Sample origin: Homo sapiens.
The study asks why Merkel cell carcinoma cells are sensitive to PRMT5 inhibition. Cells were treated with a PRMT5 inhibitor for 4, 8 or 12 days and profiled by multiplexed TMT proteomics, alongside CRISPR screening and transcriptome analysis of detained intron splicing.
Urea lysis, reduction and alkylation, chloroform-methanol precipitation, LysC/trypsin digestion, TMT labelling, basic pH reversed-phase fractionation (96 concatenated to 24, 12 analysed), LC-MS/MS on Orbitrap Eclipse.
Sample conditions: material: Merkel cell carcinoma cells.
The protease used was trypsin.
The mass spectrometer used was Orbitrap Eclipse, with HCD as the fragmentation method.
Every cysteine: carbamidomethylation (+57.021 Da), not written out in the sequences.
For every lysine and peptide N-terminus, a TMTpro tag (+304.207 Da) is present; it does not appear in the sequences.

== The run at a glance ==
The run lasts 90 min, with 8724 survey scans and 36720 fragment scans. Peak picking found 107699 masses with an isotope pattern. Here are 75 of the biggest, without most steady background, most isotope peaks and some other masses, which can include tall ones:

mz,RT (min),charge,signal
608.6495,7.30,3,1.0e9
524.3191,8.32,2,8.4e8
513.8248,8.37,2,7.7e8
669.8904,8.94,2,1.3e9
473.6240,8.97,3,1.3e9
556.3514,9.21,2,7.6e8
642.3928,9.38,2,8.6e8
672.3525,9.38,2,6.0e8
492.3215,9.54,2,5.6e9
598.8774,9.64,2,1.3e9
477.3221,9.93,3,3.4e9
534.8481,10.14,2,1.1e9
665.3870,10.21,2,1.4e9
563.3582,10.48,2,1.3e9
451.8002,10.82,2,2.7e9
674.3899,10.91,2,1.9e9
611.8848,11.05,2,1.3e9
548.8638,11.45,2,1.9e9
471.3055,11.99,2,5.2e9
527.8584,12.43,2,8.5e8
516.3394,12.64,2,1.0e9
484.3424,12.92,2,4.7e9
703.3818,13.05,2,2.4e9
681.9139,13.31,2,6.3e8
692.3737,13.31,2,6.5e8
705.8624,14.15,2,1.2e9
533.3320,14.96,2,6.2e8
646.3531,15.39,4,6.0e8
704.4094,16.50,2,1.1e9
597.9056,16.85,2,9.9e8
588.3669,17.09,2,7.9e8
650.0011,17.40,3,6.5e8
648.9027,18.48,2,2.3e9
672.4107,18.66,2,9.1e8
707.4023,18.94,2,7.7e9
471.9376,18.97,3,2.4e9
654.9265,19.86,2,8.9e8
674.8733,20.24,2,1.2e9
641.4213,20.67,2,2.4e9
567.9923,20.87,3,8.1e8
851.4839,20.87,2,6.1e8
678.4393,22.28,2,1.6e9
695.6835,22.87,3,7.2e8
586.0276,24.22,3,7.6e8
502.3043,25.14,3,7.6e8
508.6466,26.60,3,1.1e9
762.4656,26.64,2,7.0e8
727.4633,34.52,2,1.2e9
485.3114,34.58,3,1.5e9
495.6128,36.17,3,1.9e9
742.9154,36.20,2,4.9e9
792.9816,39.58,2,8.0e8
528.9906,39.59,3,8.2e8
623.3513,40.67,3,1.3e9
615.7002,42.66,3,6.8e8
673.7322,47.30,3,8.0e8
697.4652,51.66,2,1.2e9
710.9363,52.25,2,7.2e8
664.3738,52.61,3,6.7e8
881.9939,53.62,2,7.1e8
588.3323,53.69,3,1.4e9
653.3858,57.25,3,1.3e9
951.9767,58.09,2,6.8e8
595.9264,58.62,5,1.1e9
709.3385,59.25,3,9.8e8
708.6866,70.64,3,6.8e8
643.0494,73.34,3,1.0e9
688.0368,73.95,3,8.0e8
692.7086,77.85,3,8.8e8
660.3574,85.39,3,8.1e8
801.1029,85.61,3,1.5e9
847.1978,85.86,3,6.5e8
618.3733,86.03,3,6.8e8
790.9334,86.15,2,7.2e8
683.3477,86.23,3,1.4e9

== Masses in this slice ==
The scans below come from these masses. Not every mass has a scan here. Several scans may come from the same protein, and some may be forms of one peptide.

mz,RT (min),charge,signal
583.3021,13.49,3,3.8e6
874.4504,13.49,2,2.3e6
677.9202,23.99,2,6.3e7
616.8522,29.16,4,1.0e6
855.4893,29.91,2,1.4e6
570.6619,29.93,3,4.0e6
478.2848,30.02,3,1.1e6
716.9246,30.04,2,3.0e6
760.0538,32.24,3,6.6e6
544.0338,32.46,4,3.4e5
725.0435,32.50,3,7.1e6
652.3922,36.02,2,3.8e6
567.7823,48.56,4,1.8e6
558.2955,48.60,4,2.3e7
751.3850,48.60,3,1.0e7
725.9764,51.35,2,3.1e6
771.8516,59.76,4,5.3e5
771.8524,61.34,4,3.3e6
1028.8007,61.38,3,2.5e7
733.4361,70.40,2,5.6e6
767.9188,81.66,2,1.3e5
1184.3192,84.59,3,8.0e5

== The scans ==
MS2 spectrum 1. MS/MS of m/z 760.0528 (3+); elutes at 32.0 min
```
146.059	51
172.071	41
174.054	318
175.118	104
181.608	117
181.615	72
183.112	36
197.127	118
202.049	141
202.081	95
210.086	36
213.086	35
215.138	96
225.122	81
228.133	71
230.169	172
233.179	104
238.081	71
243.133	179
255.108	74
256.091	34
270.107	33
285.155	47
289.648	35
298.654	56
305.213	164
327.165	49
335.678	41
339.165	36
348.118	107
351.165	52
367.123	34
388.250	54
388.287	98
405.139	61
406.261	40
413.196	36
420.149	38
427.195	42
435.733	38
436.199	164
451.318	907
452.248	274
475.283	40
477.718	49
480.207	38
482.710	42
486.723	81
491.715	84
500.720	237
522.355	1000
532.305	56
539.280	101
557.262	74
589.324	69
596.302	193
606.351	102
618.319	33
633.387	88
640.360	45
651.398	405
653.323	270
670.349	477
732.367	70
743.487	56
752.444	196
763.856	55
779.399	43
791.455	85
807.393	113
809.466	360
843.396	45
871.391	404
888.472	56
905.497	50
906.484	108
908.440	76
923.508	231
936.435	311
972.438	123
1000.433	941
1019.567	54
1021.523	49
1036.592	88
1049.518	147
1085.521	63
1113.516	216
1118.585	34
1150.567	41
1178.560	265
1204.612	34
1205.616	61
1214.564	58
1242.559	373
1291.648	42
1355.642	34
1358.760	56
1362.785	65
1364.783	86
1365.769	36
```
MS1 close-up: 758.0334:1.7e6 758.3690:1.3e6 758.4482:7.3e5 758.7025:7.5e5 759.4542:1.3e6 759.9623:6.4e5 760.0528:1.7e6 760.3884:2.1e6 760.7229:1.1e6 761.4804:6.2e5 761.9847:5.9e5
Fragment assignments:
m/z 451.318: y1 +K
m/z 522.355: y2 +A
m/z 651.398: y3 +E
m/z 752.444: y4 +T
m/z 809.466: y5 +G
m/z 923.508: y6 +N
m/z 1036.592: y7 +L
m/z 452.248: b1 +M[Oxidation]
m/z 539.280: b2 +S
m/z 596.302: b3 +G
m/z 653.323: b4 +G
m/z 871.391: b5 +W[Dioxidation]
m/z 1000.433: b6 +E
m/z 1113.516: b7 +L
m/z 1242.559: b8 +E
m/z 1355.642: b9 +L
m/z 633.387: y3-H2O
m/z 791.455: y5-H2O
m/z 905.497: y6-H2O
m/z 906.484: y6-NH3
m/z 1019.567: y7-NH3
m/z 475.283: b2-CH4SO
m/z 532.305: b3-CH4SO
m/z 589.324: b4-CH4SO
m/z 807.393: b5-CH4SO
m/z 936.435: b6-CH4SO
m/z 1049.518: b7-CH4SO
m/z 1178.560: b8-CH4SO
m/z 1291.648: b9-CH4SO
m/z 843.396: a5
m/z 972.438: a6
m/z 1085.521: a7
m/z 1214.564: a8
m/z 172.071: int NG
m/z 202.081: int SGG
m/z 215.138: int EL-CO
m/z 225.122: int EL-H2O
m/z 228.133: int LN
m/z 243.133: int EL
m/z 285.155: int LNG
m/z 348.118: int W[Dioxidation]E
m/z 405.139: int GW[Dioxidation]E
m/z 420.149: int SGGW[Dioxidation]
m/z 305.213: cleaved tag
First choice: M[Oxidation]SGGW[Dioxidation]ELELNGTEAK [probable]

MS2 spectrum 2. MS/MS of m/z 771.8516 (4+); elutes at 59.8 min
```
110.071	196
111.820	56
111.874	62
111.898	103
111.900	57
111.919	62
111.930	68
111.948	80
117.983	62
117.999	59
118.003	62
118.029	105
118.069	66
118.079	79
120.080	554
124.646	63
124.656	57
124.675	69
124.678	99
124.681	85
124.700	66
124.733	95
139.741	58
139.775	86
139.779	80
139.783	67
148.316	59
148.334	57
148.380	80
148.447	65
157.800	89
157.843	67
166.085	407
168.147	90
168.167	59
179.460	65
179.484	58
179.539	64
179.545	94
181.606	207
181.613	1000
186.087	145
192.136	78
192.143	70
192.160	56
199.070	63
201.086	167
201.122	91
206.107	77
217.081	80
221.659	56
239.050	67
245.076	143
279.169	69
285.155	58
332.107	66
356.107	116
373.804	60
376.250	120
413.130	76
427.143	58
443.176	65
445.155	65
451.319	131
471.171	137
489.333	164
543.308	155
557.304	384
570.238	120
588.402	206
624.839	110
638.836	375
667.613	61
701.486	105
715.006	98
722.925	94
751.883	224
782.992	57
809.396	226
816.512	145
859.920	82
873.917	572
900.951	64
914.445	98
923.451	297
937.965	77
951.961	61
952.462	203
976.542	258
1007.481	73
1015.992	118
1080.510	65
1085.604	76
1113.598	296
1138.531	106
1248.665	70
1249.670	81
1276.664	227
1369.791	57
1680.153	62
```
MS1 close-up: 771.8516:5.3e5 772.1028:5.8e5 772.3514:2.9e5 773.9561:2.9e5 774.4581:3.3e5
Fragment assignments:
m/z 166.085: y1 +F
m/z 279.169: y2 +I
m/z 376.250: b1 +A
m/z 489.333: b2 +L
m/z 588.402: b3 +V
m/z 701.486: b4 +L
m/z 816.512: b5 +D
m/z 976.542: b6 +C
m/z 1113.598: b7 +H
m/z 557.304: b7^2+
m/z 1276.664: b8 +Y
m/z 638.836: b8^2+
m/z 751.883: b10^2+ +PE
m/z 809.396: b11^2+ +D
m/z 873.917: b12^2+ +E
m/z 923.451: b13^2+ +V
m/z 951.961: b14^2+ +G
m/z 1015.992: b15^2+ +Q
m/z 1080.510: b16^2+ +E
m/z 914.445: b13-H2O^2+
m/z 1007.481: b15-NH3^2+
m/z 1085.604: a7
m/z 1248.665: a8
m/z 186.087: int GQ
m/z 199.070: int ES-H2O
m/z 201.086: int EA
m/z 217.081: int ES
m/z 245.076: int ED
m/z 285.155: int VGQ
m/z 332.107: int ESD
m/z 445.155: int EDEA
m/z 471.171: int PEDE
m/z 570.238: int PEDEV
m/z 110.071: imm(H)
m/z 120.080: imm(F)
m/z 1249.670: a8 isotope
First choice: ALVLDCHYPEDEVGQEDEAESDIF [confident]

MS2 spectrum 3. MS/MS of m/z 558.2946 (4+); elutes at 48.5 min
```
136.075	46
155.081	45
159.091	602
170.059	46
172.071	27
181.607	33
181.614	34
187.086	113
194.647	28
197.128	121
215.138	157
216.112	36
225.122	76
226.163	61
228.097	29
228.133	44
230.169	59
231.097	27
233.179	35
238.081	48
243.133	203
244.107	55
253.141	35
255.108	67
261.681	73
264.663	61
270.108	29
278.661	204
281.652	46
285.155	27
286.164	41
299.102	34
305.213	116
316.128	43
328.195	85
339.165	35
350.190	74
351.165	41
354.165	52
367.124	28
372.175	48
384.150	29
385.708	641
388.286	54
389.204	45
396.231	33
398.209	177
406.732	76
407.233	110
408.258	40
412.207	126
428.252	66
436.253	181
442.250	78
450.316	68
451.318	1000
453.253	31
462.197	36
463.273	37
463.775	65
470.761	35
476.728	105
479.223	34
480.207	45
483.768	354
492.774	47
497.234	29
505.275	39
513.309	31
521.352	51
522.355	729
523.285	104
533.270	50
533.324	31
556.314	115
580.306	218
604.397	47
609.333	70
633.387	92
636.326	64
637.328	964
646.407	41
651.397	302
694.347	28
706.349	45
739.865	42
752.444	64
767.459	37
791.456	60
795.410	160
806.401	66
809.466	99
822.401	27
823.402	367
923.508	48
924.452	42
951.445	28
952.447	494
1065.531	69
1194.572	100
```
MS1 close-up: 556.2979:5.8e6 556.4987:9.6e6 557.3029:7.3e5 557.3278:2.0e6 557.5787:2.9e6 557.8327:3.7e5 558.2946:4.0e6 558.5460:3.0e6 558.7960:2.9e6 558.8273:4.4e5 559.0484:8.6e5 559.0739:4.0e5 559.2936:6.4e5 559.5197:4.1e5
Relative to scan 1, this peptide measures about 47.99 Da lighter. Shared peaks include that scan's y1, y2, y3, y4, y5 and y6. Moved by the same mass: that scan's b5 to 823.402, b6 to 952.447, b7 to 1065.531, b8 to 1194.572.
Fragment assignments:
m/z 451.318: y1 +K
m/z 226.163: y1^2+
m/z 522.355: y2 +A
m/z 261.681: y2^2+
m/z 651.397: y3 +E
m/z 752.444: y4 +T
m/z 809.466: y5 +G
m/z 923.508: y6 +N
m/z 436.253: b1 +M
m/z 523.285: b2 +S
m/z 580.306: b3 +G
m/z 637.328: b4 +G
m/z 823.402: b5 +W
m/z 952.447: b6 +E
m/z 1065.531: b7 +L
m/z 1194.572: b8 +E
m/z 633.387: y3-H2O
m/z 791.456: y5-H2O
m/z 396.231: y5-H2O^2+
m/z 453.253: y6-H2O^2+
m/z 505.275: b2-H2O
m/z 408.258: a1
m/z 609.333: a4
m/z 795.410: a5
m/z 924.452: a6
m/z 172.071: int NG
m/z 215.138: int EL-CO
m/z 216.112: int GW-CO
m/z 225.122: int EL-H2O
m/z 228.133: int LN
m/z 231.097: int TE
m/z 243.133: int EL
m/z 244.107: int GW
m/z 285.155: int LNG
m/z 316.128: int WE
m/z 354.165: int ELE-H2O
m/z 372.175: int ELE
m/z 159.091: imm(W)
m/z 305.213: cleaved tag
First choice: MSGGWELELNGTEAK [confident]

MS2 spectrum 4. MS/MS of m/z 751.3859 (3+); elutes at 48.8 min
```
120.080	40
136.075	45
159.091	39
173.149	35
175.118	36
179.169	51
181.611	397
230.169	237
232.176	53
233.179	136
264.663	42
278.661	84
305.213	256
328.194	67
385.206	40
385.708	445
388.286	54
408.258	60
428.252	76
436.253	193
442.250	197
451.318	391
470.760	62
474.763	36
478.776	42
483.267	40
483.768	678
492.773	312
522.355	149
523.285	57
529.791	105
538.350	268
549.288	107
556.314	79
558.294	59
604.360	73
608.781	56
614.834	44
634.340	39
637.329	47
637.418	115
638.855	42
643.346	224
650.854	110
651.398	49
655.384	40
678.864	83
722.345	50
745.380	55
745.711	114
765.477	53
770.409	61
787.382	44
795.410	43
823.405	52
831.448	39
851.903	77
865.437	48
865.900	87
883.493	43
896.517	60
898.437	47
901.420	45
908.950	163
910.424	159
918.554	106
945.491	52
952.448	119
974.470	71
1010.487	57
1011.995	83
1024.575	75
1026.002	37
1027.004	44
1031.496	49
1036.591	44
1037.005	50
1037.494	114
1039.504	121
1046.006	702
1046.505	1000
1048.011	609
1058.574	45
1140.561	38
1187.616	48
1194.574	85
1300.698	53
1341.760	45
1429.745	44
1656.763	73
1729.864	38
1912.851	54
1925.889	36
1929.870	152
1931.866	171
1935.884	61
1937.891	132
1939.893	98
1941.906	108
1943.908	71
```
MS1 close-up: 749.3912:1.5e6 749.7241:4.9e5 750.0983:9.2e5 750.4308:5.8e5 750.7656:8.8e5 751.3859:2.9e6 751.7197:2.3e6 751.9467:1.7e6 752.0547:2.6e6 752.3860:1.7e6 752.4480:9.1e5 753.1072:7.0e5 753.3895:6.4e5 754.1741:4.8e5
Compared with scan 3, this peptide measures about 21.99 Da heavier. Recurring here: scan 3's b1, b2, b4, b5, b6, b8, y1 and y2. Moved by the same mass: that scan's y5 to 831.448, y6 to 945.491.
Fragment assignments:
m/z 451.318: y1 +K
m/z 522.355: y2 +A
m/z 831.448: y5 +GTE[Cation:Na]
m/z 945.491: y6 +N
m/z 1058.574: y7 +L
m/z 529.791: y7^2+
m/z 1187.616: y8 +E
m/z 1300.698: y9 +L
m/z 650.854: y9^2+
m/z 1429.745: y10 +E
m/z 1729.864: y13 +GGW
m/z 865.437: y13^2+
m/z 908.950: y14^2+ +S
m/z 436.253: b1 +M
m/z 523.285: b2 +S
m/z 637.329: b4 +GG
m/z 823.405: b5 +W
m/z 952.448: b6 +E
m/z 1194.574: b8 +LE
m/z 408.258: a1
m/z 795.410: a5
m/z 745.380: prec-H2O^3+
m/z 745.711: prec-NH3^3+
m/z 159.091: imm(W)
m/z 305.213: cleaved tag
First choice: MSGGWELELNGTEAK and a sodium ion in place of a proton (+21.982 Da), position not fixed by the fragments [probable]

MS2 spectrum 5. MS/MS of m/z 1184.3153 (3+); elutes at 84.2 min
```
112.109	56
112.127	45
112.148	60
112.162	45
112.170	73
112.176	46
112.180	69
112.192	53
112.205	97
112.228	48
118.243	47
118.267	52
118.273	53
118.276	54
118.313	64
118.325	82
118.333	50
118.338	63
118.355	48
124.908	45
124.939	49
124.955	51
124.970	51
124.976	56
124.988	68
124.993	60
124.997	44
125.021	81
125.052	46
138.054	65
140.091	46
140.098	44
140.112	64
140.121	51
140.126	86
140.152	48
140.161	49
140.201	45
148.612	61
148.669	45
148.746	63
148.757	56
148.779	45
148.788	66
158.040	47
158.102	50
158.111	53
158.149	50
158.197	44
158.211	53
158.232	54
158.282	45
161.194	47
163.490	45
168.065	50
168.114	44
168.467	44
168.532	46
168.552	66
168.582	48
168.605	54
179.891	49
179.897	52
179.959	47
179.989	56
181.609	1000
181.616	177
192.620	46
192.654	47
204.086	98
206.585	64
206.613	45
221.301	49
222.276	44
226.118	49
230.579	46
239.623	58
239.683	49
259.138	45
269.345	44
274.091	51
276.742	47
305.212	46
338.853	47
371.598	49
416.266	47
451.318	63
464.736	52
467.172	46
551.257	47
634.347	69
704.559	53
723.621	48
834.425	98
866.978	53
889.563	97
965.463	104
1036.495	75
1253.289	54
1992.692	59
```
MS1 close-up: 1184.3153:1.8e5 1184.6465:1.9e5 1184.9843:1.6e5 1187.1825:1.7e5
Fragment assignments:
m/z 451.318: y1 +K
m/z 889.563: y5
m/z 634.347: b4
m/z 834.425: b6 +AE
m/z 965.463: b7 +M
m/z 1036.495: b8 +A
m/z 305.212: cleaved tag
First choice: GGTNAEMAPQIDYTVMVFKPIVEK [likely]

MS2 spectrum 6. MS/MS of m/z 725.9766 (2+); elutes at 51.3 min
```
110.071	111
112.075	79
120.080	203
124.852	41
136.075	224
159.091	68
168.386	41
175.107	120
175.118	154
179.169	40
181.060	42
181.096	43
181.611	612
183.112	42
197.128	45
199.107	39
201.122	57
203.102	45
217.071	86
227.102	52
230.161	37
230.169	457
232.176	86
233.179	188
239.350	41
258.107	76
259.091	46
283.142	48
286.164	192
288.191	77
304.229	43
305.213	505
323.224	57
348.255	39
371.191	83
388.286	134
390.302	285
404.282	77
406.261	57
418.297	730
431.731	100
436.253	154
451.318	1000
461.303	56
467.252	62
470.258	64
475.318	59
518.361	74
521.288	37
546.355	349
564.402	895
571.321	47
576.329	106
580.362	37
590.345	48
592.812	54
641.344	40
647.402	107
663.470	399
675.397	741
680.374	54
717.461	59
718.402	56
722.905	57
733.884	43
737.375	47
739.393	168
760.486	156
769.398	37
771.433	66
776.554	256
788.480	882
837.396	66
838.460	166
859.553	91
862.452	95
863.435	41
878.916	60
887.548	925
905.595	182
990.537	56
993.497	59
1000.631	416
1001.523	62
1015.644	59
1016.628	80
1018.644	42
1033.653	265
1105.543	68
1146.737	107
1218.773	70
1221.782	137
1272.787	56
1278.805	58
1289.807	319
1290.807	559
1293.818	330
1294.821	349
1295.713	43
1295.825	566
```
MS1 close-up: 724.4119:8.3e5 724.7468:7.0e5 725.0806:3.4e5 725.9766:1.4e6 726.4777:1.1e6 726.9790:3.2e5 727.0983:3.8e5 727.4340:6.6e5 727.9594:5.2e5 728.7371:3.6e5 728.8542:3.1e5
Fragment assignments:
m/z 451.318: y1 +K
m/z 564.402: y2 +L
m/z 663.470: y3 +V
m/z 776.554: y4 +L
m/z 905.595: y5 +E
m/z 1033.653: y6 +Q
m/z 418.297: b1 +L
m/z 546.355: b2 +Q
m/z 675.397: b3 +E
m/z 788.480: b4 +L
m/z 887.548: b5 +V
m/z 1000.631: b6 +L
m/z 1015.644: y6-H2O
m/z 1016.628: y6-NH3
m/z 390.302: a1
m/z 518.361: a2
m/z 647.402: a3
m/z 760.486: a4
m/z 859.553: a5
m/z 717.461: prec-NH3^2+
m/z 258.107: int QE
m/z 371.191: int QEL
m/z 470.258: int QELV
m/z 305.213: cleaved tag
First choice: LQELVLK [confident]

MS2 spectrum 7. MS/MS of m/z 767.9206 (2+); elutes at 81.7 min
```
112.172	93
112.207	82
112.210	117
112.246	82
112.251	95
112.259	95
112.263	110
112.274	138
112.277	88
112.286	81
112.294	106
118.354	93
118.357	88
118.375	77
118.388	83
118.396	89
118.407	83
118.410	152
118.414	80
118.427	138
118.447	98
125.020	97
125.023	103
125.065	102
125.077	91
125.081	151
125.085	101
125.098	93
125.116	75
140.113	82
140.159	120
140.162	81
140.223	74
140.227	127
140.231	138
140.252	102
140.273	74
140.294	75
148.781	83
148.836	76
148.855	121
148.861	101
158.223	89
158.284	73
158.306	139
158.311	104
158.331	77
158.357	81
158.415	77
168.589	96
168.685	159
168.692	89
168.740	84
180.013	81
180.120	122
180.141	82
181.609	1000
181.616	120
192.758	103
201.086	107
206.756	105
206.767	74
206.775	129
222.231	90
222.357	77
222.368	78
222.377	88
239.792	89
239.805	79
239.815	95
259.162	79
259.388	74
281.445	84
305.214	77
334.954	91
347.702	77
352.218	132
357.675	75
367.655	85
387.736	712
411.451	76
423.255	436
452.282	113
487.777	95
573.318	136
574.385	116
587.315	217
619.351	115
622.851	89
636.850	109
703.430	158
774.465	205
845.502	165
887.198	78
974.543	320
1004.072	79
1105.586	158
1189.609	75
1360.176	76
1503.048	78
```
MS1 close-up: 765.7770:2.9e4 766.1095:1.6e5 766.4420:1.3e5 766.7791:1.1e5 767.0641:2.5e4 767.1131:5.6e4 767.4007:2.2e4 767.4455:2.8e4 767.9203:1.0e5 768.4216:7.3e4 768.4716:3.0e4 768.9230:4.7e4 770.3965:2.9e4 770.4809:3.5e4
Fragment assignments:
m/z 574.385: b3 +VGI
m/z 703.430: b4 +E
m/z 774.465: b5 +A
m/z 845.502: b6 +A
m/z 974.543: b7 +E
m/z 1105.586: b8 +M
m/z 305.214: cleaved tag
First choice: VGIEAAEMLLAN [likely]

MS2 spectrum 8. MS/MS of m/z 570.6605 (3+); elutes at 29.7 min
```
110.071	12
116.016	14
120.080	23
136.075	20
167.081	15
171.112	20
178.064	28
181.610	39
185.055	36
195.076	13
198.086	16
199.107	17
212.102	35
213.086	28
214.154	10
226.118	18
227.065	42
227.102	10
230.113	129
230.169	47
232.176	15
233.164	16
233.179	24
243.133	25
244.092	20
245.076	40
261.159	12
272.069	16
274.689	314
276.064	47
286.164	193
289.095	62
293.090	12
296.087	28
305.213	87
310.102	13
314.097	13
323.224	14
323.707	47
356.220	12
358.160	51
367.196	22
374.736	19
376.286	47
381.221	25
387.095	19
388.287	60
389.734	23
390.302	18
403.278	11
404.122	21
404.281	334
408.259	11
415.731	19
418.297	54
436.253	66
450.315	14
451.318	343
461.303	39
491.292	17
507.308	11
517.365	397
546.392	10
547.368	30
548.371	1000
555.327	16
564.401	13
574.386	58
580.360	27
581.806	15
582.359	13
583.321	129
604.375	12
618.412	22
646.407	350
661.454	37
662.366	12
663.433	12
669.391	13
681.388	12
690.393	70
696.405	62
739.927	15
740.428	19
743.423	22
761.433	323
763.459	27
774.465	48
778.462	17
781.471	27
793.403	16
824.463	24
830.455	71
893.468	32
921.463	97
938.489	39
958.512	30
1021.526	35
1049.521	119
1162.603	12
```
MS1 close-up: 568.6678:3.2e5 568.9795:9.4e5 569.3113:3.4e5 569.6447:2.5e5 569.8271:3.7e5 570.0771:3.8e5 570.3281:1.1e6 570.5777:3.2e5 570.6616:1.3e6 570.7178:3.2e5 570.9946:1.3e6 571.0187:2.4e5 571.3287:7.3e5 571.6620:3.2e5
Fragment assignments:
m/z 451.318: y1 +K
m/z 548.371: y2 +P
m/z 274.689: y2^2+
m/z 661.454: y3 +L
m/z 404.281: b1 +V
m/z 517.365: b2 +L
m/z 646.407: b3 +E
m/z 761.433: b4 +D
m/z 921.463: b5 +C
m/z 1049.521: b6 +Q
m/z 1162.603: b7 +L
m/z 743.423: b4-H2O
m/z 376.286: a1
m/z 618.412: a3
m/z 893.468: a5
m/z 1021.526: a6
m/z 227.065: int ED-H2O
m/z 243.133: int LE
m/z 245.076: int ED
m/z 276.064: int DC
m/z 289.095: int CQ
m/z 358.160: int LED
m/z 404.122: int DCQ
m/z 305.213: cleaved tag
First choice: VLEDCQLPK [confident]

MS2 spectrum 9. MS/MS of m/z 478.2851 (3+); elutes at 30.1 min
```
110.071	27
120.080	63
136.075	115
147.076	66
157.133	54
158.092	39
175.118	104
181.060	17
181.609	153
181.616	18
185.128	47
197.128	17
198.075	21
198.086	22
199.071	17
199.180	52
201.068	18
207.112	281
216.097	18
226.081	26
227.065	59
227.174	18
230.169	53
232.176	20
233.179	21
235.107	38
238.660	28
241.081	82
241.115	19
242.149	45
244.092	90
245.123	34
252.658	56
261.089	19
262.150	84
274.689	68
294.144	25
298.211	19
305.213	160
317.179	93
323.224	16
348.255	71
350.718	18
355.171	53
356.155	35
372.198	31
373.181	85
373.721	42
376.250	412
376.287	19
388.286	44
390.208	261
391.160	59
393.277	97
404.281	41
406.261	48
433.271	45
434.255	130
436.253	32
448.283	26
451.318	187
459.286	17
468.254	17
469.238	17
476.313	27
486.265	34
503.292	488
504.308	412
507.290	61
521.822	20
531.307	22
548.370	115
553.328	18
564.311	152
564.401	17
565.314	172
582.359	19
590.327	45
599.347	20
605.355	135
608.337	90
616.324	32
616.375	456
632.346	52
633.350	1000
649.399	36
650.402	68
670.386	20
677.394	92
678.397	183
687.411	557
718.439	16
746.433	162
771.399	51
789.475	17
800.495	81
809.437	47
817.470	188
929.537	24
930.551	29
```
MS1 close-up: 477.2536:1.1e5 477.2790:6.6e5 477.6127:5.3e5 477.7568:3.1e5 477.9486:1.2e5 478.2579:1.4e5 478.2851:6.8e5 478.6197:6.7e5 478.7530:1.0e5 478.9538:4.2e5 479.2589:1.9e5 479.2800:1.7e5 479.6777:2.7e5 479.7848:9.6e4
Fragment assignments:
m/z 175.118: y1 +R
m/z 262.150: y2 +S
m/z 390.208: y3 +Q
m/z 503.292: y4 +L
m/z 616.375: y5 +L
m/z 687.411: y6 +A
m/z 800.495: y7 +L
m/z 929.537: y8 +E
m/z 376.250: b1 +A
m/z 504.308: b2 +Q
m/z 633.350: b3 +E
m/z 746.433: b4 +L
m/z 817.470: b5 +A
m/z 930.551: b6 +L
m/z 158.092: y1-NH3
m/z 245.123: y2-NH3
m/z 372.198: y3-H2O
m/z 373.181: y3-NH3
m/z 486.265: y4-NH3
m/z 599.347: y5-NH3
m/z 670.386: y6-NH3
m/z 616.324: b3-NH3
m/z 348.255: a1
m/z 476.313: a2
m/z 605.355: a3
m/z 718.439: a4
m/z 789.475: a5
m/z 157.133: int LA-CO
m/z 185.128: int LA
m/z 198.086: int QS-H2O
m/z 199.180: int LL-CO
m/z 216.097: int QS
m/z 227.174: int LL
m/z 242.149: int LQ
m/z 298.211: int LAL
m/z 305.213: cleaved tag
First choice: AQELALLQSR [confident]

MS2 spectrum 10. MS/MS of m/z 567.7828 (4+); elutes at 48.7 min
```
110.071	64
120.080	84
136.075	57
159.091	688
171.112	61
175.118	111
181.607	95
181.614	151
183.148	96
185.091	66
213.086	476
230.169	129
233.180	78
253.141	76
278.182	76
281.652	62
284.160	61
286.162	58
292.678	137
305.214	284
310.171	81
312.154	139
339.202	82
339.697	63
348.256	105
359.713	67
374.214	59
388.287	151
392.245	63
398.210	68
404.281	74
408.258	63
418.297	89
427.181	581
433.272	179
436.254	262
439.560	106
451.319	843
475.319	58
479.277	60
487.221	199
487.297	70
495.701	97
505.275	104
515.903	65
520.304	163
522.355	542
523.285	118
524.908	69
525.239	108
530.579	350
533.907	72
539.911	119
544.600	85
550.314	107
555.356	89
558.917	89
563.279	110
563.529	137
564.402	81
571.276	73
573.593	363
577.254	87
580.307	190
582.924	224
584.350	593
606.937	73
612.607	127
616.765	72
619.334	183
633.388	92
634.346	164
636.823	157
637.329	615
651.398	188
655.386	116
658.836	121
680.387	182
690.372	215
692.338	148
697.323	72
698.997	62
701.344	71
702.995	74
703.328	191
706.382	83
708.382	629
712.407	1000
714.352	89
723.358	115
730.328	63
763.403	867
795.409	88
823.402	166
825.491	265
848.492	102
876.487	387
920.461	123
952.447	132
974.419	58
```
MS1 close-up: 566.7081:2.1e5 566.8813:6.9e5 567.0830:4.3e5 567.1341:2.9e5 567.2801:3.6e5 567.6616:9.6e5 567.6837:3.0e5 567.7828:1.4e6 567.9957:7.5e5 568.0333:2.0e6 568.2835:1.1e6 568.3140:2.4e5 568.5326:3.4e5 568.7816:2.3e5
Against scan 3, this peptide measures about 37.95 Da heavier. The peaks in common include scan 3's b2, b3, b4, b5, b6, y1, y2 and y3.
Fragment assignments:
m/z 451.319: y1 +K
m/z 522.355: y2 +A
m/z 651.398: y3 +E
m/z 658.836: y9^2+
m/z 723.358: y10^2+ +E
m/z 436.254: b1 +M
m/z 523.285: b2 +S
m/z 580.307: b3 +G
m/z 637.329: b4 +G
m/z 823.402: b5 +W
m/z 952.447: b6 +E
m/z 633.388: y3-H2O
m/z 714.352: y10-H2O^2+
m/z 505.275: b2-H2O
m/z 408.258: a1
m/z 795.409: a5
m/z 563.279: prec-H2O^4+
m/z 563.529: prec-NH3^4+
m/z 159.091: imm(W)
m/z 305.214: cleaved tag
First choice: MSGGWELELNGTEAK, carrying a calcium ion in place of two protons (+37.947 Da) at an undetermined site [probable]

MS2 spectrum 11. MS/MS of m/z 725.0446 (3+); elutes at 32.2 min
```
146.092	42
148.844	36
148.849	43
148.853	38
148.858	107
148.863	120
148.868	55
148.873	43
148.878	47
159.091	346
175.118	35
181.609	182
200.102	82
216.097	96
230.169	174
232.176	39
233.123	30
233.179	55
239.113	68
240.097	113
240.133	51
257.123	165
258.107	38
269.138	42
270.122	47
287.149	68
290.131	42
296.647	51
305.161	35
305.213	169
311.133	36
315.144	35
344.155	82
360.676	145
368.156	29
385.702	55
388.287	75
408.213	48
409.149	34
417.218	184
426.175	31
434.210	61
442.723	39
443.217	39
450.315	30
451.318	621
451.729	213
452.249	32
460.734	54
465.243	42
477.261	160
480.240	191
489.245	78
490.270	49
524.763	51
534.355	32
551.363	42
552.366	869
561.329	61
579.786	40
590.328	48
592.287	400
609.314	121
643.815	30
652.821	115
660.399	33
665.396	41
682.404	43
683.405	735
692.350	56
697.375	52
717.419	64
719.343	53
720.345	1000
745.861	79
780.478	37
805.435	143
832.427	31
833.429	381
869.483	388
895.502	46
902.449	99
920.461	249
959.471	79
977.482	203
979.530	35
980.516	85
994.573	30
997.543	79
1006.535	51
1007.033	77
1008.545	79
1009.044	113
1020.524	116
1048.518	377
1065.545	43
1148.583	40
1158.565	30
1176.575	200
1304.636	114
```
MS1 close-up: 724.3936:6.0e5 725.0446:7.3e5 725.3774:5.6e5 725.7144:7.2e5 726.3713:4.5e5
Fragment assignments:
m/z 451.318: y1 +K
m/z 552.366: y2 +T
m/z 683.405: y3 +M
m/z 869.483: y4 +W
m/z 997.543: y5 +Q
m/z 477.261: b2 +GD
m/z 592.287: b3 +D
m/z 720.345: b4 +Q
m/z 833.429: b5 +L
m/z 920.461: b6 +S
m/z 977.482: b7 +G
m/z 1048.518: b8 +A
m/z 1176.575: b9 +Q
m/z 1304.636: b10 +Q
m/z 534.355: y2-H2O
m/z 665.396: y3-H2O
m/z 979.530: y5-H2O
m/z 980.516: y5-NH3
m/z 490.270: y5-H2O^2+
m/z 902.449: b6-H2O
m/z 959.471: b7-H2O
m/z 1158.565: b9-H2O
m/z 692.350: a4
m/z 805.435: a5
m/z 1020.524: a8
m/z 1148.583: a9
m/z 200.102: int AQ
m/z 216.097: int SGA
m/z 257.123: int QQ
m/z 287.149: int QW-CO
m/z 315.144: int QW
m/z 344.155: int SGAQ
m/z 159.091: imm(W)
m/z 305.213: cleaved tag
First choice: GDDQLSGAQQWMTK [confident]

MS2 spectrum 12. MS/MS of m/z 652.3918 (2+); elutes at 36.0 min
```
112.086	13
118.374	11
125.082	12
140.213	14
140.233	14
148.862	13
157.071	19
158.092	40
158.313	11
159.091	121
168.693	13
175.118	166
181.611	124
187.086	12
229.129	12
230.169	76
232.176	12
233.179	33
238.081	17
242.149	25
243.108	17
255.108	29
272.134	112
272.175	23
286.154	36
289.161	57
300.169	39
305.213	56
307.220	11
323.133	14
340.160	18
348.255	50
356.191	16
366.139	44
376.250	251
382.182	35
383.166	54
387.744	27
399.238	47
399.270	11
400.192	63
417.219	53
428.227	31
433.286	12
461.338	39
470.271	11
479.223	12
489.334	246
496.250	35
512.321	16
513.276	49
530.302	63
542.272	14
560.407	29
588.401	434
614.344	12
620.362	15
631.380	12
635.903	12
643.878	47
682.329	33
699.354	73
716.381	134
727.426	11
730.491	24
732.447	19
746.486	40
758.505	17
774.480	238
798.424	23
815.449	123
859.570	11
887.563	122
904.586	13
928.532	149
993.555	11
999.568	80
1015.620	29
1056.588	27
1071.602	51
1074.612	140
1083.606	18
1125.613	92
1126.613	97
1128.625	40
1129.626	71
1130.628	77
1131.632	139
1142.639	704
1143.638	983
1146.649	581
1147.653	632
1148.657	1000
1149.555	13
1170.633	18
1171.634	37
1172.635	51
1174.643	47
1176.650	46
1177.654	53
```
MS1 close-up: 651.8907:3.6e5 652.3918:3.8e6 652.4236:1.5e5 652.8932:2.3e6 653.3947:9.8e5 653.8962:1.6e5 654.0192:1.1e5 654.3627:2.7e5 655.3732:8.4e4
Fragment assignments:
m/z 175.118: y1 +R
m/z 289.161: y2 +N
m/z 417.219: y3 +Q
m/z 530.302: y4 +L
m/z 716.381: y5 +W
m/z 815.449: y6 +V
m/z 928.532: y7 +I
m/z 376.250: b1 +A
m/z 489.334: b2 +I
m/z 588.401: b3 +V
m/z 774.480: b4 +W
m/z 887.563: b5 +L
m/z 1015.620: b6 +Q
m/z 158.092: y1-NH3
m/z 272.134: y2-NH3
m/z 400.192: y3-NH3
m/z 513.276: y4-NH3
m/z 699.354: y5-NH3
m/z 798.424: y6-NH3
m/z 348.255: a1
m/z 461.338: a2
m/z 560.407: a3
m/z 746.486: a4
m/z 859.570: a5
m/z 643.878: prec-NH3^2+
m/z 356.191: int LQN
m/z 399.238: int IVW
m/z 428.227: int WLQ
m/z 512.321: int IVWL
m/z 542.272: int WLQN
m/z 112.086: imm(R-NH3)
m/z 159.091: imm(W)
m/z 305.213: cleaved tag
First choice: AIVWLQNR [confident]

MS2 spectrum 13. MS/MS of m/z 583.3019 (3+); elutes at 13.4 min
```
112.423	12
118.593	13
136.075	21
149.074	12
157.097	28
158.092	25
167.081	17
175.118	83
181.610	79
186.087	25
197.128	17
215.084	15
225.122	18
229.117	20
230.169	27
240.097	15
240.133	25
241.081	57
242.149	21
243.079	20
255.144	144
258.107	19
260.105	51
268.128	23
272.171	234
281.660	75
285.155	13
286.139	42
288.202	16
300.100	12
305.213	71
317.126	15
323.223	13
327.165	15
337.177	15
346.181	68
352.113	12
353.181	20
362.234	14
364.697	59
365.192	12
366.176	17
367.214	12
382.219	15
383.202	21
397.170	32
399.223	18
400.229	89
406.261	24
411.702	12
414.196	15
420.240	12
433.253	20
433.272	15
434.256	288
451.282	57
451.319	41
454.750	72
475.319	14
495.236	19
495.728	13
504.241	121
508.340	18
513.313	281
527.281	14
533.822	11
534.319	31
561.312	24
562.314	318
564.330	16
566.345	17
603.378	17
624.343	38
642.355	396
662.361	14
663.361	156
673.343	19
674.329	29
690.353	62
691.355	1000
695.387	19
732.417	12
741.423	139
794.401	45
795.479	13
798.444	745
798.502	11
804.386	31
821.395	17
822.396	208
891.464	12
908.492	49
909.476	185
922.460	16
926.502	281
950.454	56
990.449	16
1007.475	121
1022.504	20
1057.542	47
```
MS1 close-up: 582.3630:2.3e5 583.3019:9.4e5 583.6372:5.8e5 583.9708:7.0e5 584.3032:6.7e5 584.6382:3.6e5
Fragment assignments:
m/z 175.118: y1 +R
m/z 272.171: y2 +P
m/z 400.229: y3 +Q
m/z 513.313: y4 +L
m/z 642.355: y5 +E
m/z 741.423: y6 +V
m/z 798.444: y7 +G
m/z 926.502: y8 +Q
m/z 1057.542: y9 +M
m/z 434.256: b1 +E
m/z 562.314: b2 +Q
m/z 691.355: b3 +E
m/z 822.396: b4 +M
m/z 950.454: b5 +Q
m/z 1007.475: b6 +G
m/z 158.092: y1-NH3
m/z 255.144: y2-NH3
m/z 382.219: y3-H2O
m/z 383.202: y3-NH3
m/z 624.343: y5-H2O
m/z 908.492: y8-H2O
m/z 909.476: y8-NH3
m/z 454.750: y8-H2O^2+
m/z 673.343: b3-H2O
m/z 674.329: b3-NH3
m/z 804.386: b4-H2O
m/z 990.449: b6-NH3
m/z 406.261: a1
m/z 534.319: a2
m/z 663.361: a3
m/z 794.401: a4
m/z 922.460: a5
m/z 157.097: int GV
m/z 186.087: int QG
m/z 229.117: int VE
m/z 240.097: int QE-H2O
m/z 242.149: int LQ
m/z 258.107: int QE
m/z 260.105: int MQ
m/z 268.128: int GVE-H2O
m/z 285.155: int QGV
m/z 286.139: int GVE
m/z 317.126: int MQG
m/z 399.223: int GVEL
m/z 414.196: int QGVE
m/z 305.213: cleaved tag
First choice: EQEMQGVELQPR [confident]

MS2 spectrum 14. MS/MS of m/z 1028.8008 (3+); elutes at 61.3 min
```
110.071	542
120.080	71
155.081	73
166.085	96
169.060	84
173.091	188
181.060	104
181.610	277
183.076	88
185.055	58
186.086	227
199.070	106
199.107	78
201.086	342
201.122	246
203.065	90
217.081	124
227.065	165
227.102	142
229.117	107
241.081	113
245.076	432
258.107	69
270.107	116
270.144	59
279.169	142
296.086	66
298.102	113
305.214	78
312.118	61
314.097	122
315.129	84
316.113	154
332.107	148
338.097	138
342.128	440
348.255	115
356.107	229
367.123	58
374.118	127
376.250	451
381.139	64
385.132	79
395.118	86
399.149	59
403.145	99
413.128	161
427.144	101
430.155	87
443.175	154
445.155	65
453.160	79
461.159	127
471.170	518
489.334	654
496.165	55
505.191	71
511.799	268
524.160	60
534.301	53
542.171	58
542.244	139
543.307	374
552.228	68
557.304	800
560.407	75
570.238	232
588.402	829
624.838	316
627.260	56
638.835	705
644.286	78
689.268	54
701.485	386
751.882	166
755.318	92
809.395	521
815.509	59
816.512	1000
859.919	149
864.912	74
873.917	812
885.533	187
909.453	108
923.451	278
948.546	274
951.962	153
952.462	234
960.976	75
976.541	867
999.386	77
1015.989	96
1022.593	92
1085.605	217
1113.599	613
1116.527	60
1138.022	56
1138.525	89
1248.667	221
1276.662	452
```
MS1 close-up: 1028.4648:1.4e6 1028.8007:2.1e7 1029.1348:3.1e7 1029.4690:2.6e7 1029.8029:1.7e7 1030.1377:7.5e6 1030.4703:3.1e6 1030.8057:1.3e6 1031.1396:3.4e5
The same neutral mass as scan 2, at another charge, but 2 min later. Recurring here: that scan's b10^2+, b11^2+, b12^2+, b13^2+, b14^2+, b15^2+, y1 and y2.
Fragment assignments:
m/z 166.085: y1 +F
m/z 279.169: y2 +I
m/z 376.250: b1 +A
m/z 489.334: b2 +L
m/z 588.402: b3 +V
m/z 701.485: b4 +L
m/z 816.512: b5 +D
m/z 976.541: b6 +C
m/z 1113.599: b7 +H
m/z 557.304: b7^2+
m/z 1276.662: b8 +Y
m/z 638.835: b8^2+
m/z 751.882: b10^2+ +PE
m/z 809.395: b11^2+ +D
m/z 873.917: b12^2+ +E
m/z 923.451: b13^2+ +V
m/z 951.962: b14^2+ +G
m/z 1015.989: b15^2+ +Q
m/z 1138.022: b17^2+ +ED
m/z 864.912: b12-H2O^2+
m/z 348.255: a1
m/z 560.407: a3
m/z 948.546: a6
m/z 1085.605: a7
m/z 1248.667: a8
m/z 173.091: int EA-CO
m/z 183.076: int EA-H2O
m/z 185.055: int SD-H2O
m/z 186.086: int GQ
m/z 199.070: int ES-H2O
m/z 199.107: int PE-CO
m/z 201.086: int EA
m/z 201.122: int LD-CO
m/z 203.065: int SD
m/z 217.081: int ES
m/z 227.065: int ED-H2O
m/z 227.102: int PE
m/z 229.117: int LD
m/z 245.076: int ED
m/z 258.107: int QE
m/z 298.102: int DEA-H2O
m/z 314.097: int ESD-H2O
m/z 315.129: int GQE
m/z 316.113: int DEA
m/z 332.107: int ESD
m/z 342.128: int PED
m/z 356.107: int EDE-H2O
m/z 374.118: int EDE
m/z 403.145: int AESD
m/z 430.155: int GQED
m/z 445.155: int EDEA
m/z 461.159: int CHY
m/z 471.170: int PEDE
m/z 505.191: int YPED
m/z 570.238: int PEDEV
m/z 627.260: int PEDEVG
m/z 110.071: imm(H)
m/z 120.080: imm(F)
m/z 305.214: cleaved tag
m/z 952.462: b14^2+ isotope
m/z 1138.525: b17^2+ isotope
First choice: ALVLDCHYPEDEVGQEDEAESDIF [confident]

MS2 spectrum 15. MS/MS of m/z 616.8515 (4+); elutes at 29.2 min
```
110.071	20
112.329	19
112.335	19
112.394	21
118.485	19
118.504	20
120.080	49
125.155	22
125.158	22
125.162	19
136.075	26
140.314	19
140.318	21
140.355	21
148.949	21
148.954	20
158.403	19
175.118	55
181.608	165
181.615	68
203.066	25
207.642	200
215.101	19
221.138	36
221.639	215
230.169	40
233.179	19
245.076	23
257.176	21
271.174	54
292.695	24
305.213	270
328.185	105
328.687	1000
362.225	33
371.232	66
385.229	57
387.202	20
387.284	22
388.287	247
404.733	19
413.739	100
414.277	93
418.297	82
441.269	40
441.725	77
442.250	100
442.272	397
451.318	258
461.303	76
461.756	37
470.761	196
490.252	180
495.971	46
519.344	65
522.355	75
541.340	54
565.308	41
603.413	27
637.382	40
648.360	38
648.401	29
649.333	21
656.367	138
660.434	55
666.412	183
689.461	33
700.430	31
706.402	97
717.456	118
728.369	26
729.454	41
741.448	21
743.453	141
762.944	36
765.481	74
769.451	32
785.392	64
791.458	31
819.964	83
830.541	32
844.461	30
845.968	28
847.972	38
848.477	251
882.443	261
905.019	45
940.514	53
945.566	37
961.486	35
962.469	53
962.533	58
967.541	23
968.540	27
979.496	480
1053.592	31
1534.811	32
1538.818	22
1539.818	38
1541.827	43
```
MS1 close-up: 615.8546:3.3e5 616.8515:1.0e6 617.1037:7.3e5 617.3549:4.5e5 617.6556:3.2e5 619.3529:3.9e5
Fragment assignments:
m/z 175.118: y1 +R
m/z 565.308: y4 +YVQ
m/z 728.369: y5 +Y
m/z 785.392: y6 +G
m/z 882.443: y7 +P
m/z 441.725: y7^2+
m/z 979.496: y8 +P
m/z 490.252: y8^2+
m/z 706.402: y9^2+ +K
m/z 762.944: y10^2+ +L
m/z 791.458: y11^2+ +G
m/z 819.964: y12^2+ +G
m/z 848.477: y13^2+ +G
m/z 905.019: y14^2+ +L
m/z 962.533: y15^2+ +D
m/z 442.272: b1 +H
m/z 221.639: b1^2+
m/z 541.340: b2 +V
m/z 271.174: b2^2+
m/z 656.367: b3 +D
m/z 328.687: b3^2+
m/z 769.451: b4 +L
m/z 385.229: b4^2+
m/z 413.739: b5^2+ +G
m/z 442.250: b6^2+ +G
m/z 940.514: b7 +G
m/z 470.761: b7^2+
m/z 1053.592: b8 +L
m/z 743.453: b9^2+ +K
m/z 495.971: b9^3+
m/z 962.469: y8-NH3
m/z 404.733: b5-H2O^2+
m/z 461.756: b7-H2O^2+
m/z 414.277: a1
m/z 215.101: int VD
m/z 328.185: int VDL
m/z 603.413: int GLK
m/z 660.434: int GGLK
m/z 110.071: imm(H)
m/z 136.075: imm(Y)
m/z 305.213: cleaved tag
First choice: HVDLGGGLKPPGYYVQR [confident]

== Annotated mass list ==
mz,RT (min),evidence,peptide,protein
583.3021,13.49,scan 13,EQEMQGVELQPR,PCNT
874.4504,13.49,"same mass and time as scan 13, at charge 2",EQEMQGVELQPR,PCNT
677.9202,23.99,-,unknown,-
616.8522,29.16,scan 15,HVDLGGGLKPPGYYVQR,HECTD1
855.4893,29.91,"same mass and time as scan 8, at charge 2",VLEDCQLPK,PCNT
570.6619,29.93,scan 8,VLEDCQLPK,PCNT
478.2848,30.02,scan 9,AQELALLQSR,PCNT
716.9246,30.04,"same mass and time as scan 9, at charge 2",AQELALLQSR,PCNT
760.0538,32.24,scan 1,M[Oxidation]SGGW[Dioxidation]ELELNGTEAK,C1QBP
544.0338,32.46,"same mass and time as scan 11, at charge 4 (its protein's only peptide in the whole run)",GDDQLSGAQQWMTK,PRCC (rests on one peptide)
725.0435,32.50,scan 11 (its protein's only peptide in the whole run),GDDQLSGAQQWMTK,PRCC (rests on one peptide)
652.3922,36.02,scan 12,AIVWLQNR,HECTD1
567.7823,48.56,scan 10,"MSGGWELELNGTEAK, carrying a calcium ion in place of two protons (+37.947 Da) at an undetermined site",C1QBP
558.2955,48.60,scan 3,MSGGWELELNGTEAK,C1QBP
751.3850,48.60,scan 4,MSGGWELELNGTEAK + a sodium ion in place of a proton (+21.982 Da) (site open),C1QBP
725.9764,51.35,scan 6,LQELVLK,HECTD1
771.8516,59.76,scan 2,ALVLDCHYPEDEVGQEDEAESDIF,C1QBP
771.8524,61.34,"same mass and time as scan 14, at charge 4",ALVLDCHYPEDEVGQEDEAESDIF,C1QBP
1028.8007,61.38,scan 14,ALVLDCHYPEDEVGQEDEAESDIF,C1QBP
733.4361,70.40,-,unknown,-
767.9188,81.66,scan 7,VGIEAAEMLLAN (uncertain),"RTCA, if the peptide is right"
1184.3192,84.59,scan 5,GGTNAEMAPQIDYTVMVFKPIVEK (uncertain),"RTCA, if the peptide is right"

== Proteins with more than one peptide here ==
- Scans 1, 2, 3, 4, 10 and 14: 2 peptides of Complement component 1 Q subcomponent-binding protein, mitochondrial (C1QBP, Q07021). These scans cover residues 105-119 and 181-204 of its 282 residues.
- Scans 6, 12 and 15: 3 peptides of E3 ubiquitin-protein ligase HECTD1 (HECTD1, Q9ULT8). These scans cover residues 2094-2101, 2206-2222 and 2388-2394 of its 2610 residues.
- Scans 8, 9 and 13: 3 peptides of Pericentrin (PCNT, O95613). These scans cover residues 289-298, 2055-2063 and 2464-2475 of its 3336 residues.